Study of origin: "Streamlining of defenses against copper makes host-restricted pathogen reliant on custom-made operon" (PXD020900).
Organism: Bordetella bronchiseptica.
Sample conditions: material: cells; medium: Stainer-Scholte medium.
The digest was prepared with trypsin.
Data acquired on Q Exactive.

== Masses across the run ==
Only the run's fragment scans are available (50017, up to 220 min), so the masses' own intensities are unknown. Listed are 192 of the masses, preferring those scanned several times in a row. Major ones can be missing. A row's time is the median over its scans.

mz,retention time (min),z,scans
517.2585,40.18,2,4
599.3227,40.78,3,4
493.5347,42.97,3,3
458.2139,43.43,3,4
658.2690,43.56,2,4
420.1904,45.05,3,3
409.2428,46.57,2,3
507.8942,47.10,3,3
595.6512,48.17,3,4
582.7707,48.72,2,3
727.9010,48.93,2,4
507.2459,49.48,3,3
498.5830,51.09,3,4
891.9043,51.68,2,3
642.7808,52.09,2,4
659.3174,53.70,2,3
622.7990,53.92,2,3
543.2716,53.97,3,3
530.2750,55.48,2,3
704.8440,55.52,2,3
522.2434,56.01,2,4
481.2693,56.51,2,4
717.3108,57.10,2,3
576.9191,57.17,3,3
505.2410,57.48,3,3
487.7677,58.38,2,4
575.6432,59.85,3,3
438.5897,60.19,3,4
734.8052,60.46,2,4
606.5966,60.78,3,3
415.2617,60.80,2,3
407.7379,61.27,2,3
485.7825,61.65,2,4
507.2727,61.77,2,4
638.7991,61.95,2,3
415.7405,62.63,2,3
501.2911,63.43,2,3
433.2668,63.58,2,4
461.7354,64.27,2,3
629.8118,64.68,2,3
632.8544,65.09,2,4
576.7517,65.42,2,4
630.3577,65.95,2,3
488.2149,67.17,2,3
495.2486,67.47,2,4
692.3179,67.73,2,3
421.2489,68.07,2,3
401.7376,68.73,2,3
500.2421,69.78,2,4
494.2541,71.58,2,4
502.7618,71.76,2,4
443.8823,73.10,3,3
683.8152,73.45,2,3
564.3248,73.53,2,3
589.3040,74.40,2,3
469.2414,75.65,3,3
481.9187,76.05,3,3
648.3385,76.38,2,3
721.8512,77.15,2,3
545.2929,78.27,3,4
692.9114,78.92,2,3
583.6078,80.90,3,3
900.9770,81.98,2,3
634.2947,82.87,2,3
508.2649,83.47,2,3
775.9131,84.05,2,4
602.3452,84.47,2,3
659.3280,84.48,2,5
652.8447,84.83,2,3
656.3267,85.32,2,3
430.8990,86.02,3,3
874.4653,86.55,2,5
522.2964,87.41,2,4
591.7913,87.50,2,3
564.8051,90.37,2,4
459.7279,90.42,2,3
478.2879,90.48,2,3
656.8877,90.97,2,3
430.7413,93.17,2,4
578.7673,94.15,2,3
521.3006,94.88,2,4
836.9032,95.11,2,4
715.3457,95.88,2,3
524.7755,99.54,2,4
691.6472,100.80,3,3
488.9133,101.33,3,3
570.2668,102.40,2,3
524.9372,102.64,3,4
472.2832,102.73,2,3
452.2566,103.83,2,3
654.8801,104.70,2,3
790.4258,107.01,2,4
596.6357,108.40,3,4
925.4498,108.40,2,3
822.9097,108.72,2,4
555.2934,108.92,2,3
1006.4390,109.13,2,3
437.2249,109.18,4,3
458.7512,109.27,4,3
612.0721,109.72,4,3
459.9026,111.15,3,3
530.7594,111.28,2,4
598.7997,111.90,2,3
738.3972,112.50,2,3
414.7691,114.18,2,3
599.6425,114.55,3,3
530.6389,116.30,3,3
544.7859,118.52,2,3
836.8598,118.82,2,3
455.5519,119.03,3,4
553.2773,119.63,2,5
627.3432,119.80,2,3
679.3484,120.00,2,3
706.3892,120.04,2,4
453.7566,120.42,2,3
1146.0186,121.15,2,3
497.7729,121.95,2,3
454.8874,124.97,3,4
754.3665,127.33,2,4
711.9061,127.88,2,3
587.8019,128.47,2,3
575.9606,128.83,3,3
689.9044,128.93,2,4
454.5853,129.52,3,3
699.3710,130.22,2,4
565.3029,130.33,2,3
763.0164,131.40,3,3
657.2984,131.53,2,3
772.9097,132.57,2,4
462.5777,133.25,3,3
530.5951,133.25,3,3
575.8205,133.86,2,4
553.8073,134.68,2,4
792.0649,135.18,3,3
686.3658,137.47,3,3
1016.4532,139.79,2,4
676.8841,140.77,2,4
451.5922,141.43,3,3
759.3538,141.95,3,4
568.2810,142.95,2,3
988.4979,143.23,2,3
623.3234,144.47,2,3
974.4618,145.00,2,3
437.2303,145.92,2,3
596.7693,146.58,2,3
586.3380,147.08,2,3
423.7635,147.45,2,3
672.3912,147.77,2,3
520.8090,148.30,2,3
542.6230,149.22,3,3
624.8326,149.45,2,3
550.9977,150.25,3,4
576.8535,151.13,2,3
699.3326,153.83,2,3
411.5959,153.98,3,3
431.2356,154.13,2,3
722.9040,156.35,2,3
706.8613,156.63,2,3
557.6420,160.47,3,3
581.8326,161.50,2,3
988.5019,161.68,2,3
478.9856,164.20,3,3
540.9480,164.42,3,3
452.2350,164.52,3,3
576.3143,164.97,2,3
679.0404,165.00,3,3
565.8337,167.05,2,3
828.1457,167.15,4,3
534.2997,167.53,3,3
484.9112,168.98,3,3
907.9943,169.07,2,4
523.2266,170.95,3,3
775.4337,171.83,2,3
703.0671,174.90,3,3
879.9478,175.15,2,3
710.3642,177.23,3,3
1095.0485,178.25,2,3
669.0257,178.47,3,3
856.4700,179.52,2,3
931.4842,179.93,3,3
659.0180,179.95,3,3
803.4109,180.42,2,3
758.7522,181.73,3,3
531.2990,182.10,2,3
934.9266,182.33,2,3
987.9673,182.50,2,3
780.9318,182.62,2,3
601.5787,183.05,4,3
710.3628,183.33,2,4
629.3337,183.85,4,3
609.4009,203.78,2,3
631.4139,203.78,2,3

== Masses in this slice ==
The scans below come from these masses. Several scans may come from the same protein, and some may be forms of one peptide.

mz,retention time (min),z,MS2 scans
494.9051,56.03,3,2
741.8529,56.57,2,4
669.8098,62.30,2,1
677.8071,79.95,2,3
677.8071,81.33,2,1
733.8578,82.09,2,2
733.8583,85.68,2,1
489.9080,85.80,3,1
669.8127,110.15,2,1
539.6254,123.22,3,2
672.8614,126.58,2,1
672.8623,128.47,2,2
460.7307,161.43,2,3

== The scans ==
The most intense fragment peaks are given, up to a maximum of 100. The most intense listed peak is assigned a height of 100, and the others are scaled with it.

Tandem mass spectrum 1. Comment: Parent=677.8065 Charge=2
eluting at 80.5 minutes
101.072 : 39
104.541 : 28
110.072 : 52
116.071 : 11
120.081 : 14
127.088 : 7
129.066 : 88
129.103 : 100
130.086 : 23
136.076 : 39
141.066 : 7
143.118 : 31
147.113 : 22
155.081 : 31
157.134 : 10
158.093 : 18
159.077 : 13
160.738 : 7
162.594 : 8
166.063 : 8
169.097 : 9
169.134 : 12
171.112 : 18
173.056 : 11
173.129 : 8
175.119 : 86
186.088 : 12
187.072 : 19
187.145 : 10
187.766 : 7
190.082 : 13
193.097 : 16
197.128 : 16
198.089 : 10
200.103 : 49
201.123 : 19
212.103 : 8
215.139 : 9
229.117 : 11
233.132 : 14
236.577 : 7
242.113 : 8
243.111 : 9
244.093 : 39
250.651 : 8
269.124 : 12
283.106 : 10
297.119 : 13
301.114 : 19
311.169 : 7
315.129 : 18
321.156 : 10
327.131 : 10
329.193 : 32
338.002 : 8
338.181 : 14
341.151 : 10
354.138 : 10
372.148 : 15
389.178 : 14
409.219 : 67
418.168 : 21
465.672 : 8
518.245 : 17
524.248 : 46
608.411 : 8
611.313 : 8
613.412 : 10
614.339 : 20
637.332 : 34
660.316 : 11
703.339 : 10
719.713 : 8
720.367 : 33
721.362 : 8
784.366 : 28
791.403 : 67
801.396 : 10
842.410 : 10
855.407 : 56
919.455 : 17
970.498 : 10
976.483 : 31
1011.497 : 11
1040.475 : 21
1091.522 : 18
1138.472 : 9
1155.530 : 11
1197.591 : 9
Sequence: AGADGQAM[Oxidation]IDAYR
Reliability: high
Protein: Exported protein (BB2985, A0A0H3LNM5)
Annotation: 101.072 a2, 129.066 b2, 136.076 imm(Y), 158.093 y1-NH3, 175.119 y1, 200.103 b3, 244.093 int(GAD), 297.119 b4-H2O, 301.114 int(DGQ), 315.129 b4, 321.156 y2-NH3, 338.181 y2, 354.138 b5-H2O, 372.148 b5, 409.219 y3, 524.248 y4, 637.332 y5, 720.367 y6-CH4SO, 784.366 y6, 791.403 y7-CH4SO, 855.407 y7, 976.483 y9-CH4SO, 1040.475 y9, 1138.472 y10-NH3

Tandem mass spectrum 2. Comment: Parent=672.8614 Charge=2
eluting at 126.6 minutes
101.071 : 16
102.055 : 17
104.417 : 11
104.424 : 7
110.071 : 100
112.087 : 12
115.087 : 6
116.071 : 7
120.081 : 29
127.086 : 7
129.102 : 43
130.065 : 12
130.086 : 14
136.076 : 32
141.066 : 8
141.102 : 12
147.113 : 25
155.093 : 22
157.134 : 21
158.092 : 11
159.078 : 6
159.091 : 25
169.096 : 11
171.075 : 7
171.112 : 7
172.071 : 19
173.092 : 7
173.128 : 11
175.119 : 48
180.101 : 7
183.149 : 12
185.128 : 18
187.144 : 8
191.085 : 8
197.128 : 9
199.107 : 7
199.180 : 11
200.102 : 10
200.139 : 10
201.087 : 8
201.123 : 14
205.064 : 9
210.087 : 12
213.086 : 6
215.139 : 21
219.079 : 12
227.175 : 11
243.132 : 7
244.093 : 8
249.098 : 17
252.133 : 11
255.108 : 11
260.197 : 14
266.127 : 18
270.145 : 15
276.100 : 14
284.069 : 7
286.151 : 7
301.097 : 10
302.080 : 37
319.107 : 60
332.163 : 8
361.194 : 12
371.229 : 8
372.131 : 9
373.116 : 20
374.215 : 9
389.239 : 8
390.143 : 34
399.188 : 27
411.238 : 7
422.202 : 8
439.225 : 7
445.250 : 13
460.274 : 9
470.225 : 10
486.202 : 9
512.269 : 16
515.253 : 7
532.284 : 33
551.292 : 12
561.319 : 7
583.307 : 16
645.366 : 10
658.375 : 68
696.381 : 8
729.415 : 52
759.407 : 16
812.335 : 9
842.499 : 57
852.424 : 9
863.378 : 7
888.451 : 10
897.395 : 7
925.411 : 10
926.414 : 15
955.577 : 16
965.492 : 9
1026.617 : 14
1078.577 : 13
Sequence: NGM[Oxidation]AIIAPTAELK
Reliability: high
Protein: Exported protein (BB2985, A0A0H3LNM5)
Annotation: 102.055 imm(E), 129.102 y1-H2O, 130.086 y1-NH3, 147.113 y1, 172.071 b2, 252.133 int(APT-H2O), 255.108 b3-CH4SO, 260.197 y2, 270.145 int(APT), 276.100 int(GM[Oxidation]A), 301.097 b3-H2O, 302.080 b3-NH3, 319.107 b3, 332.163 int(M[Oxidation]AI), 371.229 y3-H2O, 372.131 b4-H2O, 373.116 b4-NH3, 389.239 y3, 390.143 b4, 399.188 int(PTAE), 460.274 y4, 486.202 b5-NH3, 512.269 int(PTAEL), 561.319 y5, 658.375 y6, 729.415 y7, 842.499 y8, 955.577 y9, 1026.617 y10
Looks chimeric with: WGSGHTDAIVTENLSAAQR/3 at m/z 671.66, with 175.119 y1, 374.215 y3, 445.250 y4, 532.284 y5, 645.366 y6, 759.407 y7, 812.335 b8, 888.451 y8, 925.411 b9

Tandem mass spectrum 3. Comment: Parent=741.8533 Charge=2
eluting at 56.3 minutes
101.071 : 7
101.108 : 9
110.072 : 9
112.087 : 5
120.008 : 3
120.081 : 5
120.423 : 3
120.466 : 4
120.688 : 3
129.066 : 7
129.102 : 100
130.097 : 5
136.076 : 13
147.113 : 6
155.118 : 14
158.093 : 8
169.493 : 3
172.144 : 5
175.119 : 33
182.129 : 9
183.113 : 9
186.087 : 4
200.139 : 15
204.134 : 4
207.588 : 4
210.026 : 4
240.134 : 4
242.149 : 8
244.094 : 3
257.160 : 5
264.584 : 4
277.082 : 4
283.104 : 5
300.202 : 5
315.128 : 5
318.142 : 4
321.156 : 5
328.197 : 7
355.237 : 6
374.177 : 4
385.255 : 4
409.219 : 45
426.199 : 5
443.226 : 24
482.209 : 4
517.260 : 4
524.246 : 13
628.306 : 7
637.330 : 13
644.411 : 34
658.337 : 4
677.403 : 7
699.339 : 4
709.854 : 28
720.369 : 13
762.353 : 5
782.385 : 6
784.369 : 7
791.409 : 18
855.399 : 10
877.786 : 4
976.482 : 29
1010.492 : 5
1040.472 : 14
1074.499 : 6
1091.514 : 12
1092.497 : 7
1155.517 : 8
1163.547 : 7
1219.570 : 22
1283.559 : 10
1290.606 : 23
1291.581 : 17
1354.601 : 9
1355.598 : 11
Against scan 1, this peptide measures about 128.09 Da heavier. The peaks in common include scan 1's y1, y3, y4, y5, y6, y7 and y9. Shifted by that mass: scan 1's b2 to 257.160 (b3 here), b3 to 328.197 (b4 here), b4 to 443.226 (b5 here).
Sequence: KAGADGQAM[Oxidation]IDAYR
Reliability: high
Protein: Exported protein (BB2985, A0A0H3LNM5)
Annotation: 101.071 imm(Q), 101.108 a1, 112.087 imm(R-NH3), 136.076 imm(Y), 158.093 y1-NH3, 172.144 a2, 175.119 y1, 182.129 b2-H2O, 183.113 b2-NH3, 200.139 b2, 240.134 b3-NH3, 244.094 int(GAD), 257.160 b3, 300.202 a4, 315.128 int(AGAD), 321.156 y2-NH3, 328.197 b4, 409.219 y3, 426.199 b5-NH3, 443.226 b5, 524.246 y4, 628.306 b7, 637.330 y5, 699.339 b8, 709.854 prec-CH4SO(2+), 720.369 y6-CH4SO, 784.369 y6, 791.409 y7-CH4SO, 855.399 y7, 976.482 y9-CH4SO, 1010.492 b11-CH4SO, 1040.472 y9, 1074.499 b11, 1091.514 y10-CH4SO, 1155.517 y10, 1219.570 y12-CH4SO, 1283.559 y12, 1290.606 y13-CH4SO, 1291.581 b13-NH3, 1354.601 y13, 1355.598 y13 iso1

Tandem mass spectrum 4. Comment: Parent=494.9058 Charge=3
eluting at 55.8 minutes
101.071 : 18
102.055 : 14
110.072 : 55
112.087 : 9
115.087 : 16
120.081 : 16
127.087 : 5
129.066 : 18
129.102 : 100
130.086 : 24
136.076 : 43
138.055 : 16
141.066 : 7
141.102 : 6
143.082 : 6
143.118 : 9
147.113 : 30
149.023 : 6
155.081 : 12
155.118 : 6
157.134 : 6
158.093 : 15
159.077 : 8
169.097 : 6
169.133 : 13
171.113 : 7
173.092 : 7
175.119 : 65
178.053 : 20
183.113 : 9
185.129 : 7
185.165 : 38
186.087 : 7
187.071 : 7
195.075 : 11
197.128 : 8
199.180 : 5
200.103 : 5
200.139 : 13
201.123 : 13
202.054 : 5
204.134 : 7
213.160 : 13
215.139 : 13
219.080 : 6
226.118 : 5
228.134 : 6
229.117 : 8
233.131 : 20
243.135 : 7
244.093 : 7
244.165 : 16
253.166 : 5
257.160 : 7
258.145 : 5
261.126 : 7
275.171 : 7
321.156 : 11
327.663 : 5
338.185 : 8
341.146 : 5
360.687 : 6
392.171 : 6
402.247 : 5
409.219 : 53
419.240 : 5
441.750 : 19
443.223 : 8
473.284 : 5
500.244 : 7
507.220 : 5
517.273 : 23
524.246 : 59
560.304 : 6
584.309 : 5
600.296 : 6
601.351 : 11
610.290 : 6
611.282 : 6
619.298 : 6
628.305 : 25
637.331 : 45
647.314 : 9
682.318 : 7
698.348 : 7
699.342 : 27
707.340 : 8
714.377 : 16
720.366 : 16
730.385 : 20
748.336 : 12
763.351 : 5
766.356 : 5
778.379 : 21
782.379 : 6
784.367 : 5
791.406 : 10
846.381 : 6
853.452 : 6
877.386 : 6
Same neutral mass as scan 3, in a different charge state. Recurring here: that scan's b5, b7, b8, y1, y3, y4, y5 and y6.
Sequence: KAGADGQAM[Oxidation]IDAYR
Reliability: high
Protein: Exported protein (BB2985, A0A0H3LNM5)
Annotation: 101.071 imm(Q), 112.087 imm(R-NH3), 120.081 b3-H2O(2+), 136.076 imm(Y), 158.093 y1-NH3, 175.119 y1, 183.113 b2-NH3, 200.103 int(AGA), 200.139 b2, 244.093 int(GAD), 257.160 b3, 321.156 y2-NH3, 338.185 y2, 409.219 y3, 443.223 b5, 500.244 b6, 507.220 y4-NH3, 524.246 y4, 610.290 b7-H2O, 611.282 b7-NH3, 628.305 b7, 637.331 y5, 682.318 b8-NH3, 699.342 b8, 720.366 y6-CH4SO, 766.356 y6-H2O, 782.379 b9-CH4SO, 784.367 y6, 791.406 y7-CH4SO, 846.381 b9

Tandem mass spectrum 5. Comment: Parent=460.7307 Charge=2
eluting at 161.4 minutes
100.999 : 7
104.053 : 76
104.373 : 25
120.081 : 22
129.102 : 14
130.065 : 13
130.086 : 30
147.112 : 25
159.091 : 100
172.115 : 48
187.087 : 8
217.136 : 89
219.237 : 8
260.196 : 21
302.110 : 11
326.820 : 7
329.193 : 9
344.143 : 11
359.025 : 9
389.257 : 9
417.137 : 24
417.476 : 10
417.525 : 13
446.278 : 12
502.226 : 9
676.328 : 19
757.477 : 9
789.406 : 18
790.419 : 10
Sequence: MLDDWLK
Reliability: high
Protein: Exported protein (BB2985, A0A0H3LNM5)
Annotation: 104.053 imm(M), 129.102 y1-H2O, 130.086 y1-NH3, 147.112 y1, 159.091 imm(W), 217.136 a2, 260.196 y2, 302.110 int(DW), 344.143 int(LDD), 417.137 int(DDW), 446.278 y3, 676.328 y5, 789.406 y6

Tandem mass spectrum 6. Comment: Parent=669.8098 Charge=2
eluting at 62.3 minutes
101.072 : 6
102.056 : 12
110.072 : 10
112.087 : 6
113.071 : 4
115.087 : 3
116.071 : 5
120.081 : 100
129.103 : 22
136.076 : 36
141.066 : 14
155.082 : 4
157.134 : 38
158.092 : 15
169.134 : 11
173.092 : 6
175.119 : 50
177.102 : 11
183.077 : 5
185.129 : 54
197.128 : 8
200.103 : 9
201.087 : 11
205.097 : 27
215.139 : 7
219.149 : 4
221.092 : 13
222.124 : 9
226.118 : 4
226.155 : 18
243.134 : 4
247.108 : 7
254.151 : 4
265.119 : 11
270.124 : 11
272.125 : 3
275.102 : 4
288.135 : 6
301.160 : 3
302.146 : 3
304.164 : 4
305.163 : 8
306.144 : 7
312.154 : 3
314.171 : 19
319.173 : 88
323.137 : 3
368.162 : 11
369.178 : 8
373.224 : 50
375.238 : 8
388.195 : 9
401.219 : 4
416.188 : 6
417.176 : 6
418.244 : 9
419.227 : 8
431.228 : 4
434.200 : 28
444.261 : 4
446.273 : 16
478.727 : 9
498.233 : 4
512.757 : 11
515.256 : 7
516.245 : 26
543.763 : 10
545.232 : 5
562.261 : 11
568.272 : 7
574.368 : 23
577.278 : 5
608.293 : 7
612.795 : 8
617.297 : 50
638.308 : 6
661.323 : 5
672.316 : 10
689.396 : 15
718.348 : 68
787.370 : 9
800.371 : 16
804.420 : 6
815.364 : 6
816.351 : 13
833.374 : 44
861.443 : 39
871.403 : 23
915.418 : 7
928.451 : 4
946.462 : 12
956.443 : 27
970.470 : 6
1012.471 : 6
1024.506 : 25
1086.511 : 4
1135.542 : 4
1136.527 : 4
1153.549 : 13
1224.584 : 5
Sequence: AGADGQAMIDAYR
Reliability: medium
Protein: Exported protein (BB2985, A0A0H3LNM5), if the peptide is right
Annotation: 101.072 a2, 112.087 imm(R-NH3), 136.076 imm(Y), 158.092 y1-NH3, 175.119 y1, 200.103 b3, 512.757 y9(2+), 815.364 b9, 1024.506 y9
Looks chimeric with: LAEYGDDKASIR/2 at m/z 669.34, with 185.129 b2, 314.171 b3, 375.238 y3, 446.273 y4, 574.368 y5, 689.396 y6, 804.420 y7, 861.443 y8, 1153.549 y10, 1224.584 y11

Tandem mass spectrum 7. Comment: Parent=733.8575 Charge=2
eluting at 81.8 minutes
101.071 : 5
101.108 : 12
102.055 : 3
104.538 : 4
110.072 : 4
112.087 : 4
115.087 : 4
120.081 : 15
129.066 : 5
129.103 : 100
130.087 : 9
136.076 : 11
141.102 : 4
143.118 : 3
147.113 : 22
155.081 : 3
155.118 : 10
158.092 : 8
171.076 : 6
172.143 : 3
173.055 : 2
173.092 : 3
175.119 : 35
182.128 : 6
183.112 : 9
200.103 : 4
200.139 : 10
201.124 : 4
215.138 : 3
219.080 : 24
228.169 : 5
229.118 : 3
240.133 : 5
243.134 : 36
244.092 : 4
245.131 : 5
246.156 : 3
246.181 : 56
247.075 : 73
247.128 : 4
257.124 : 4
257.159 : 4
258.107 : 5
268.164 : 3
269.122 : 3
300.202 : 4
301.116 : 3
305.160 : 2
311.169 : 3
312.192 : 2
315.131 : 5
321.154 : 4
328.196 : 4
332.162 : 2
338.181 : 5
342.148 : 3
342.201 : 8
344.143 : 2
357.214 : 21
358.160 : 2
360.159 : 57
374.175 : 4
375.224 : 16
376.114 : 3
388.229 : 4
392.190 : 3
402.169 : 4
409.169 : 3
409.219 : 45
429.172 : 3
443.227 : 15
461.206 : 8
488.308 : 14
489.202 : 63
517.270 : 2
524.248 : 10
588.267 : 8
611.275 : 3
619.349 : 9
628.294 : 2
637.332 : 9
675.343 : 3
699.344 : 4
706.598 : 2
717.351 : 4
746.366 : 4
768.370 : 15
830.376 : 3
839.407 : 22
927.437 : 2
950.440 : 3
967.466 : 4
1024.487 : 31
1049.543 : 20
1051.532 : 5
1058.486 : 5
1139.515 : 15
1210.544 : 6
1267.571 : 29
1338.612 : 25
Compared with scan 3, the neutral mass is about 15.99 Da lighter. Shared peaks include scan 3's b4, b5, b7, b8, y1, y3, y4 and y5. Moved by the same mass: scan 3's b11 to 1058.486, y6 to 768.370, y7 to 839.407, y9 to 1024.487, y10 to 1139.515.
Sequence: KAGADGQAMIDAYR
Reliability: high
Protein: Exported protein (BB2985, A0A0H3LNM5)
Annotation: 101.071 imm(Q), 101.108 a1, 112.087 imm(R-NH3), 136.076 imm(Y), 158.092 y1-NH3, 172.143 a2, 175.119 y1, 182.128 b2-H2O, 183.112 b2-NH3, 200.103 int(AGA), 200.139 b2, 240.133 b3-NH3, 244.092 int(GAD), 257.124 int(GQA), 257.159 b3, 300.202 a4, 301.116 int(DGQ), 311.169 b4-NH3, 315.131 int(AGAD), 321.154 y2-NH3, 328.196 b4, 338.181 y2, 360.159 int(MID), 392.190 y3-NH3, 409.219 y3, 443.227 b5, 524.248 y4, 611.275 b7-NH3, 628.294 b7, 637.332 y5, 699.344 b8, 768.370 y6, 830.376 b9, 839.407 y7, 950.440 y8-NH3, 967.466 y8, 1024.487 y9, 1058.486 b11, 1139.515 y10, 1210.544 y11, 1267.571 y12, 1338.612 y13

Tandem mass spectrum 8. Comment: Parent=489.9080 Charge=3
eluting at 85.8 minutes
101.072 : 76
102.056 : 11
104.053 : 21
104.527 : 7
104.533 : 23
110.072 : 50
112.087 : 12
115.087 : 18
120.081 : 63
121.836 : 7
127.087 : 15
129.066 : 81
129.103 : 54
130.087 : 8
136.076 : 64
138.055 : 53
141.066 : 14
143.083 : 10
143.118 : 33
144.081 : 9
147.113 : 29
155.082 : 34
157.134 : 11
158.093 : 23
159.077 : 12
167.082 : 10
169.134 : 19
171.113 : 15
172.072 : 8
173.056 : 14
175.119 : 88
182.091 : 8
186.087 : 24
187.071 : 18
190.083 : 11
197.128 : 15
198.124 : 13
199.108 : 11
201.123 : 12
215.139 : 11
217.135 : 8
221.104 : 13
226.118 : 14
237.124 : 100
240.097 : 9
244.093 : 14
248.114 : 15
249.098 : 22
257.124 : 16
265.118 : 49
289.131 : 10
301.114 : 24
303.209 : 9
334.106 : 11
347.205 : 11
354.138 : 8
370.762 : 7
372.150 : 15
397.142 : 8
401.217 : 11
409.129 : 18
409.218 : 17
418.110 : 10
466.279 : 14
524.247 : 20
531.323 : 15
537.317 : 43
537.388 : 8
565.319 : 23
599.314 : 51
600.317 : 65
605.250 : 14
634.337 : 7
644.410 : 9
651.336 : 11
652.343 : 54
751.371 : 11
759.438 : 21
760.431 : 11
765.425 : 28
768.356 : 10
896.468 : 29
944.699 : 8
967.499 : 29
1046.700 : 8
Sequence: AGADGQAMIDAYRK with an M+1 precursor
Reliability: high
Protein: Exported protein (BB2985, A0A0H3LNM5)
Annotation: 101.072 a2, 104.053 imm(M), 112.087 imm(R-NH3), 129.066 b2, 129.103 y1-H2O, 130.087 y1-NH3, 136.076 imm(Y), 147.113 y1, 182.091 b3-H2O, 244.093 int(GAD), 257.124 int(GQA), 301.114 int(DGQ), 303.209 y2, 354.138 b5-H2O, 372.150 b5, 466.279 y3, 537.317 y4, 634.337 y5-H2O, 652.343 y5, 765.425 y6, 896.468 y7, 967.499 y8

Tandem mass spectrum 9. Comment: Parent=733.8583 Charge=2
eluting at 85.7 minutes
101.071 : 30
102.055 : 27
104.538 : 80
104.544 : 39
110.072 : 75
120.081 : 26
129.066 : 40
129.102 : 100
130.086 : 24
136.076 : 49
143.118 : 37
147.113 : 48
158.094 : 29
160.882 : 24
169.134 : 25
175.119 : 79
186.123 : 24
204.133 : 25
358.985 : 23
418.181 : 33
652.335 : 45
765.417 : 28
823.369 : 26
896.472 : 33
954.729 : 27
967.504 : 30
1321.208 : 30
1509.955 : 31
Against scan 1, the neutral mass is about 112.10 Da heavier. The peaks in common include scan 1's b2. Moved by the same mass: scan 1's y6 to 896.472 (y7 here), y7 to 967.504 (y8 here).
Sequence: AGADGQAMIDAYRK
Reliability: fairly high
Protein: Exported protein (BB2985, A0A0H3LNM5)
Annotation: 101.071 a2, 129.066 b2, 129.102 y1-H2O, 130.086 y1-NH3, 136.076 imm(Y), 147.113 y1, 652.335 y5, 765.417 y6, 896.472 y7, 967.504 y8

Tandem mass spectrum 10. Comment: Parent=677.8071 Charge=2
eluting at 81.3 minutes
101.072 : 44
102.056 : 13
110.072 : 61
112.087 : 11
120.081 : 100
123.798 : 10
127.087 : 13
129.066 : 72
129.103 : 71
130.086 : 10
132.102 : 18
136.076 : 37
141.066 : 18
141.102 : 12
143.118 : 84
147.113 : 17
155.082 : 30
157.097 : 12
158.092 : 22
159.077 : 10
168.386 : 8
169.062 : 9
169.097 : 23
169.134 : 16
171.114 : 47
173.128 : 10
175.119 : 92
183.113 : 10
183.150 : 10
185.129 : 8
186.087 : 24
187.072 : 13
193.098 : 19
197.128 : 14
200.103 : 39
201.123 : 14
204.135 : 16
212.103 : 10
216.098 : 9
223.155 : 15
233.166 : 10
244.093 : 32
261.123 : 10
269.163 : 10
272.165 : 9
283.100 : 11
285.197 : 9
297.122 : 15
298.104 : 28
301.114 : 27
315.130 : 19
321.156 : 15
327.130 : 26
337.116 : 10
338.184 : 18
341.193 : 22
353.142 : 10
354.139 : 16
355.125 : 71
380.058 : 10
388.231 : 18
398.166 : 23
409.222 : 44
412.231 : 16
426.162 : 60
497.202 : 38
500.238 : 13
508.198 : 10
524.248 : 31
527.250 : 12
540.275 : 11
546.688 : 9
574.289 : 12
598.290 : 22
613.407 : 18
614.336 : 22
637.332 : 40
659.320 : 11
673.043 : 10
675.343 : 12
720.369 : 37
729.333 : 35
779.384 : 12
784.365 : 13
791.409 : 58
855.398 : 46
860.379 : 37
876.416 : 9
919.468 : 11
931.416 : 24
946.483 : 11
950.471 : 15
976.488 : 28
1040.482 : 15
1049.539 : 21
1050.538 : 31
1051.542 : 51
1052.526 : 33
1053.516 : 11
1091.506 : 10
Same precursor as scan 1. Recurring here: that scan's y1, y2, y3, y4, y5, y6, y7 and y9.
Sequence: AGADGQAM[Oxidation]IDAYR
Reliability: high
Protein: Exported protein (BB2985, A0A0H3LNM5)
Annotation: 101.072 a2, 112.087 imm(R-NH3), 129.066 b2, 136.076 imm(Y), 158.092 y1-NH3, 175.119 y1, 200.103 b3, 244.093 int(GAD), 297.122 b4-H2O, 301.114 int(DGQ), 315.130 b4, 321.156 y2-NH3, 338.184 y2, 354.139 b5-H2O, 409.222 y3, 524.248 y4, 637.332 y5, 720.369 y6-CH4SO, 784.365 y6, 791.409 y7-CH4SO, 855.398 y7, 919.468 y8-CH4SO, 976.488 y9-CH4SO, 1040.482 y9, 1091.506 y10-CH4SO

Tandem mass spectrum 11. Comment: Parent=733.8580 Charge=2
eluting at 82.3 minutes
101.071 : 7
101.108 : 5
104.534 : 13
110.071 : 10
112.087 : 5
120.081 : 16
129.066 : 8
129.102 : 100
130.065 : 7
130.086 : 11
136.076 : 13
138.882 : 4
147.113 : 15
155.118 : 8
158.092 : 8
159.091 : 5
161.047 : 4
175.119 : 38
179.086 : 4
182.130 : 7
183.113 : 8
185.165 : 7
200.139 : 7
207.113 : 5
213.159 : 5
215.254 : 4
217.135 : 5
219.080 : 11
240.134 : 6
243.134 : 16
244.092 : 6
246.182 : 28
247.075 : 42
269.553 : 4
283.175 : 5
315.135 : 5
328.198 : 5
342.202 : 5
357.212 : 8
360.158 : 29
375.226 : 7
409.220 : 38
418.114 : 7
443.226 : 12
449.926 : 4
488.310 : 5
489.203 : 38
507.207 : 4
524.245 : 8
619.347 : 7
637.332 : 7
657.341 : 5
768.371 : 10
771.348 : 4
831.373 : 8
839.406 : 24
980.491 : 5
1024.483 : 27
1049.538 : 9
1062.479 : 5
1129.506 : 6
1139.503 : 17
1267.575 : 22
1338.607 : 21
Same precursor as scan 7. The peaks in common include scan 7's y4, y5, y6, y7, y9, y10, y12 and y13.
Sequence: KAGADGQAMIDAYR
Reliability: high
Protein: Exported protein (BB2985, A0A0H3LNM5)
Annotation: 101.071 imm(Q), 101.108 a1, 112.087 imm(R-NH3), 136.076 imm(Y), 158.092 y1-NH3, 175.119 y1, 182.130 b2-H2O, 183.113 b2-NH3, 200.139 b2, 240.134 b3-NH3, 244.092 int(GAD), 328.198 b4, 360.158 int(MID), 409.220 y3, 443.226 b5, 524.245 y4, 637.332 y5, 768.371 y6, 839.406 y7, 1024.483 y9, 1139.503 y10, 1267.575 y12, 1338.607 y13

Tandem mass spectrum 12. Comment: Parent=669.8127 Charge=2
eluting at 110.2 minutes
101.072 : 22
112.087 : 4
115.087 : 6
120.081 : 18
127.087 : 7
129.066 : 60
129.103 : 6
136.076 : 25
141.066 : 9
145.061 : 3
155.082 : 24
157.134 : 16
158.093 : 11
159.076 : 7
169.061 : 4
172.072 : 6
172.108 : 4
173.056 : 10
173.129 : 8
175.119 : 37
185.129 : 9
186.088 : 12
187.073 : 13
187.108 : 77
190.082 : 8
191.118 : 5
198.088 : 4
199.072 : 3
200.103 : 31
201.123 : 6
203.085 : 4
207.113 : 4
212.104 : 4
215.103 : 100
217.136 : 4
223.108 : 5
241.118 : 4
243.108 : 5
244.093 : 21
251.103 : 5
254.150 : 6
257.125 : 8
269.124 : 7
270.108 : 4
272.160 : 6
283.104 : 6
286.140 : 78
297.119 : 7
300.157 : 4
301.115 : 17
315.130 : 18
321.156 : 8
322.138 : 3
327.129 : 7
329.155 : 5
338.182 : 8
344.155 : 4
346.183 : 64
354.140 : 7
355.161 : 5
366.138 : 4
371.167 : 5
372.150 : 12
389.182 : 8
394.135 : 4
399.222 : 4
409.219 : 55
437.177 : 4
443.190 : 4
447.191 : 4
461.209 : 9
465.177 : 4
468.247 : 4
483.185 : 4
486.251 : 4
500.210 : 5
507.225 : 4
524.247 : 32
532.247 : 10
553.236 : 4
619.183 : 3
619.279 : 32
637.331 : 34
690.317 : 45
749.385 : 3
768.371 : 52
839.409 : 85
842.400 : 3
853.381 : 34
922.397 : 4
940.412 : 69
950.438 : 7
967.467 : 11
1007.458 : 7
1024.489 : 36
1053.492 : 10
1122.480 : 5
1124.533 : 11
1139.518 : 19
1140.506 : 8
Against scan 1, the neutral mass is about 15.99 Da lighter. The peaks in common include scan 1's b3, b4, b5, y1, y2, y3, y4 and y5. Moved by the same mass: scan 1's y6 to 768.371, y7 to 839.409, y9 to 1024.489.
Sequence: AGADGQAMIDAYR
Reliability: fairly high
Protein: Exported protein (BB2985, A0A0H3LNM5)
Annotation: 101.072 a2, 112.087 imm(R-NH3), 129.066 b2, 136.076 imm(Y), 158.093 y1-NH3, 172.108 a3, 175.119 y1, 200.103 b3, 244.093 int(GAD), 257.125 int(GQA), 297.119 b4-H2O, 300.157 int(IDA), 301.115 int(DGQ), 315.130 b4, 321.156 y2-NH3, 338.182 y2, 344.155 a5, 354.140 b5-H2O, 372.150 b5, 409.219 y3, 483.185 b6-NH3, 500.210 b6, 507.225 y4-NH3, 524.247 y4, 553.236 b7-H2O, 637.331 y5, 768.371 y6, 839.409 y7, 950.438 y8-NH3, 967.467 y8, 1007.458 y9-NH3, 1024.489 y9, 1122.480 y10-NH3, 1139.518 y10

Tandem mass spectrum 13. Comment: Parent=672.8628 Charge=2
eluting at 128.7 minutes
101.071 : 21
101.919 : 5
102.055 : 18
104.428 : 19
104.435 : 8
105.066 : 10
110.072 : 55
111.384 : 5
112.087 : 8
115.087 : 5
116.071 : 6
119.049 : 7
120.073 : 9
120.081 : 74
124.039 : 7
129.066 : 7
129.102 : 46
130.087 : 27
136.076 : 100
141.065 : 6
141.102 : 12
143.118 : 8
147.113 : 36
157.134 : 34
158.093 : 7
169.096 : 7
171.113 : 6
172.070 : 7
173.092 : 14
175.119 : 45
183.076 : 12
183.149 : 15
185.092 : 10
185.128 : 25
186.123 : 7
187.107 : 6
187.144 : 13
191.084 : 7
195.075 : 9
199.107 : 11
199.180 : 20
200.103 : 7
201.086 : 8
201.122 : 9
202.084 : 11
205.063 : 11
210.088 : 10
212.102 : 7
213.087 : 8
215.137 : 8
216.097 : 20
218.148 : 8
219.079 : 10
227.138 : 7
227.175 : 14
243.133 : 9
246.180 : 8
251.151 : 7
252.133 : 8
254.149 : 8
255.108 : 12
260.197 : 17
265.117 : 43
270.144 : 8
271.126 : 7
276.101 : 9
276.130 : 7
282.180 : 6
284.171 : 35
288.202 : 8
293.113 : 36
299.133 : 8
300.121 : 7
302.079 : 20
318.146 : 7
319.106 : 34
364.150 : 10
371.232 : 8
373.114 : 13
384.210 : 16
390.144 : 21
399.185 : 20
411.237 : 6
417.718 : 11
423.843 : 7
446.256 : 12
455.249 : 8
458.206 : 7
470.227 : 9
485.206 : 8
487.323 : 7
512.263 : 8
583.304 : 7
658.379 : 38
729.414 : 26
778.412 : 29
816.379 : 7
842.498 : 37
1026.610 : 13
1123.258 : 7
Same precursor as scan 2, but 2 min later. Shared peaks include scan 2's b3, b4, y1, y2, y6, y7, y8 and y10.
Sequence: NGM[Oxidation]AIIAPTAELK
Reliability: high
Protein: Exported protein (BB2985, A0A0H3LNM5)
Annotation: 102.055 imm(E), 129.102 y1-H2O, 130.087 y1-NH3, 147.113 y1, 172.070 b2, 255.108 b3-CH4SO, 260.197 y2, 302.079 b3-NH3, 319.106 b3, 371.232 y3-H2O, 373.114 b4-NH3, 390.144 b4, 658.379 y6, 729.414 y7, 842.498 y8, 1026.610 y10

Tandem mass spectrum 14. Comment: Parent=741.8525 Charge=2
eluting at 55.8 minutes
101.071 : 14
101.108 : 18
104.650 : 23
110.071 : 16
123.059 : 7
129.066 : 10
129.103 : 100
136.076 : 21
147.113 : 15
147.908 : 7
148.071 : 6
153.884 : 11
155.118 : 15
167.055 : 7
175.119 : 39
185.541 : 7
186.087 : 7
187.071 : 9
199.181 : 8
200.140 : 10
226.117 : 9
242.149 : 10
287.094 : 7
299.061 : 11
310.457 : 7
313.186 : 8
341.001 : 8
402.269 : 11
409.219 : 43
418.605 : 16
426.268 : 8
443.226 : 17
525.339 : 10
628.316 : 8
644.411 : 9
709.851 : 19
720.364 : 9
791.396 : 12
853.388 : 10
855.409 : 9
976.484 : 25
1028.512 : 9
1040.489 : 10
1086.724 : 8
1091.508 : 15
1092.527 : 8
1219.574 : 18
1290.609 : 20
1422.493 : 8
Same precursor as scan 3. Shared peaks include that scan's b2, b5, b7, y1, y3, y7 and y9.
Sequence: KAGADGQAM[Oxidation]IDAYR
Reliability: fairly high
Protein: Exported protein (BB2985, A0A0H3LNM5)
Annotation: 101.071 imm(Q), 101.108 a1, 136.076 imm(Y), 175.119 y1, 200.140 b2, 409.219 y3, 443.226 b5, 628.316 b7, 855.409 y7, 976.484 y9-CH4SO, 1040.489 y9, 1091.508 y10-CH4SO, 1219.574 y12-CH4SO, 1290.609 y13-CH4SO

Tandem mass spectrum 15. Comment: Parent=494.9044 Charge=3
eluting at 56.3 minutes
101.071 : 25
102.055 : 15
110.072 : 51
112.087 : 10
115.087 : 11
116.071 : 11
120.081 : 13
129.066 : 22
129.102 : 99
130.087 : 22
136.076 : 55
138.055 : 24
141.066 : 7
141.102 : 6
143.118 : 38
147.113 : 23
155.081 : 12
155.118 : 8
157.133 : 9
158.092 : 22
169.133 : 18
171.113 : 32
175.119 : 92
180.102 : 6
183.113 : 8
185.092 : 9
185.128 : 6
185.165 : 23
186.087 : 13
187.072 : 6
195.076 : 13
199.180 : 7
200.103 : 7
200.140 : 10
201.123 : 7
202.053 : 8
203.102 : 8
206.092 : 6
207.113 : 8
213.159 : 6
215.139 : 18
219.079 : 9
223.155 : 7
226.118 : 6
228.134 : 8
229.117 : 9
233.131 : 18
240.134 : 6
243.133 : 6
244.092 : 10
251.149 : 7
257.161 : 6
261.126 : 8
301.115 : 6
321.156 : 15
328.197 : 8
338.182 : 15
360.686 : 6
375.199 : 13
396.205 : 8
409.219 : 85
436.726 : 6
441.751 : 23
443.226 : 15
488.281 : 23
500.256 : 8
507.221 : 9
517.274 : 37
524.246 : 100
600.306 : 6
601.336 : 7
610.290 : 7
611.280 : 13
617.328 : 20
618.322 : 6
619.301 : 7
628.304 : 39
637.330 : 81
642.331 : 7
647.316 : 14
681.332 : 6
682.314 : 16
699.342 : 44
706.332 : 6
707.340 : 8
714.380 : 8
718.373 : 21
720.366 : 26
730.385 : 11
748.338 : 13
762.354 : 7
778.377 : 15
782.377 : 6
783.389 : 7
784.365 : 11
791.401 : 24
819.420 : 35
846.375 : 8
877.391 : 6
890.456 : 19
Same neutral mass as scan 3, at another charge and at about the same time. The peaks in common include that scan's b5, b7, b8, y1, y3, y4, y5 and y6.
Sequence: KAGADGQAM[Oxidation]IDAYR
Reliability: high
Protein: Exported protein (BB2985, A0A0H3LNM5)
Annotation: 101.071 imm(Q), 112.087 imm(R-NH3), 120.081 b3-H2O(2+), 136.076 imm(Y), 158.092 y1-NH3, 175.119 y1, 183.113 b2-NH3, 200.103 int(AGA), 200.140 b2, 240.134 b3-NH3, 244.092 int(GAD), 257.161 b3, 301.115 int(DGQ), 321.156 y2-NH3, 328.197 b4, 338.182 y2, 409.219 y3, 443.226 b5, 507.221 y4-NH3, 524.246 y4, 600.306 a7, 610.290 b7-H2O, 611.280 b7-NH3, 628.304 b7, 637.330 y5, 681.332 b8-H2O, 682.314 b8-NH3, 699.342 b8, 720.366 y6-CH4SO, 782.377 b9-CH4SO, 784.365 y6, 791.401 y7-CH4SO, 846.375 b9
Looks chimeric with: VATTELAER/2 at m/z 495.27, with 171.113 b2, 375.199 y3, 488.281 y4, 617.328 y5, 718.373 y6, 819.420 y7, 890.456 y8

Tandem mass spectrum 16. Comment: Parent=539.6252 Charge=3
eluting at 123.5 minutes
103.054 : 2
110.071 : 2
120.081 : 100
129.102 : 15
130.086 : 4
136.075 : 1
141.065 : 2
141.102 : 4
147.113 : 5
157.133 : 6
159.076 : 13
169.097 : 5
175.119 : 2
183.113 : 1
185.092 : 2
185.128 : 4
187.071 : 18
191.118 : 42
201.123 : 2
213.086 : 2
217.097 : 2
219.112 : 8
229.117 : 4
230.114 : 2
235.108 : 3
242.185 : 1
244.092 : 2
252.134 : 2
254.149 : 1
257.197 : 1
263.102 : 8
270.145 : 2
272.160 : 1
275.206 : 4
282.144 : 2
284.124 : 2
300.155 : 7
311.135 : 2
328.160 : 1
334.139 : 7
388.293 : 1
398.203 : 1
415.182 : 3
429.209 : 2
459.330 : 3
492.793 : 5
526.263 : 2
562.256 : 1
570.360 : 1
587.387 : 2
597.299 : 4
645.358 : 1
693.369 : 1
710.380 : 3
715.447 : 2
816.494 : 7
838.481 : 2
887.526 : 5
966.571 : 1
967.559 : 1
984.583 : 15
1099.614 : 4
Sequence: AFDALDPATQQALKK
Reliability: high
Protein: Exported protein (BB2985, A0A0H3LNM5)
Annotation: 120.081 imm(F), 129.102 y1-H2O, 130.086 y1-NH3, 141.102 int(PA-CO), 147.113 y1, 157.133 int(AL-CO), 159.076 int(DA-CO), 169.097 int(PA), 185.092 int(DP-CO), 185.128 int(AL), 187.071 int(DA), 191.118 a2, 201.123 int(LD-CO), 213.086 int(DP), 219.112 b2, 229.117 int(LD), 230.114 int(TQ), 235.108 int(FD-CO), 242.185 int(LK), 252.134 int(PAT-H2O), 257.197 y2-H2O, 263.102 int(FD), 270.145 int(PAT), 275.206 y2, 284.124 int(DPA), 300.155 int(DAL), 328.160 int(QQA), 334.139 b3, 388.293 y3, 398.203 int(PATQ), 415.182 int(DALD), 429.209 int(ATQQ), 459.330 y4, 492.793 y9(2+), 526.263 int(PATQQ), 570.360 y5-NH3, 587.387 y5, 597.299 int(PATQQA), 715.447 y6, 816.494 y7, 887.526 y8, 966.571 y9-H2O, 967.559 y9-NH3, 984.583 y9, 1099.614 y10

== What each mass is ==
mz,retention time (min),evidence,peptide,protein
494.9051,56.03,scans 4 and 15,KAGADGQAM[Oxidation]IDAYR,Exported protein (A0A0H3LNM5)
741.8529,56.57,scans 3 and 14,KAGADGQAM[Oxidation]IDAYR,Exported protein (A0A0H3LNM5)
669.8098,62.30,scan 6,AGADGQAMIDAYR (uncertain),"Exported protein (A0A0H3LNM5), if the peptide is right"
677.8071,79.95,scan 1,AGADGQAM[Oxidation]IDAYR,Exported protein (A0A0H3LNM5)
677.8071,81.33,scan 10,AGADGQAM[Oxidation]IDAYR,Exported protein (A0A0H3LNM5)
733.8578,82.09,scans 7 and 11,KAGADGQAMIDAYR,Exported protein (A0A0H3LNM5)
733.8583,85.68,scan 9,AGADGQAMIDAYRK,Exported protein (A0A0H3LNM5)
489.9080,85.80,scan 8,AGADGQAMIDAYRK with an M+1 precursor,Exported protein (A0A0H3LNM5)
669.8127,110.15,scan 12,AGADGQAMIDAYR,Exported protein (A0A0H3LNM5)
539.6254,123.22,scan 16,AFDALDPATQQALKK,Exported protein (A0A0H3LNM5)
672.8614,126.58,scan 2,NGM[Oxidation]AIIAPTAELK,Exported protein (A0A0H3LNM5)
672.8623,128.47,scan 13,NGM[Oxidation]AIIAPTAELK,Exported protein (A0A0H3LNM5)
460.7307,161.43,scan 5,MLDDWLK,Exported protein (A0A0H3LNM5)

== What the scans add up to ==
- Scans 1, 2, 3, 4, 5, 7, 8, 9, 10, 11, 12, 13, 14, 15 and 16: 6 peptides of Exported protein (BB2985, A0A0H3LNM5). These scans cover residues 276-290, 317-329 and 339-360 of its 361 residues. Scan 6 may belong here too.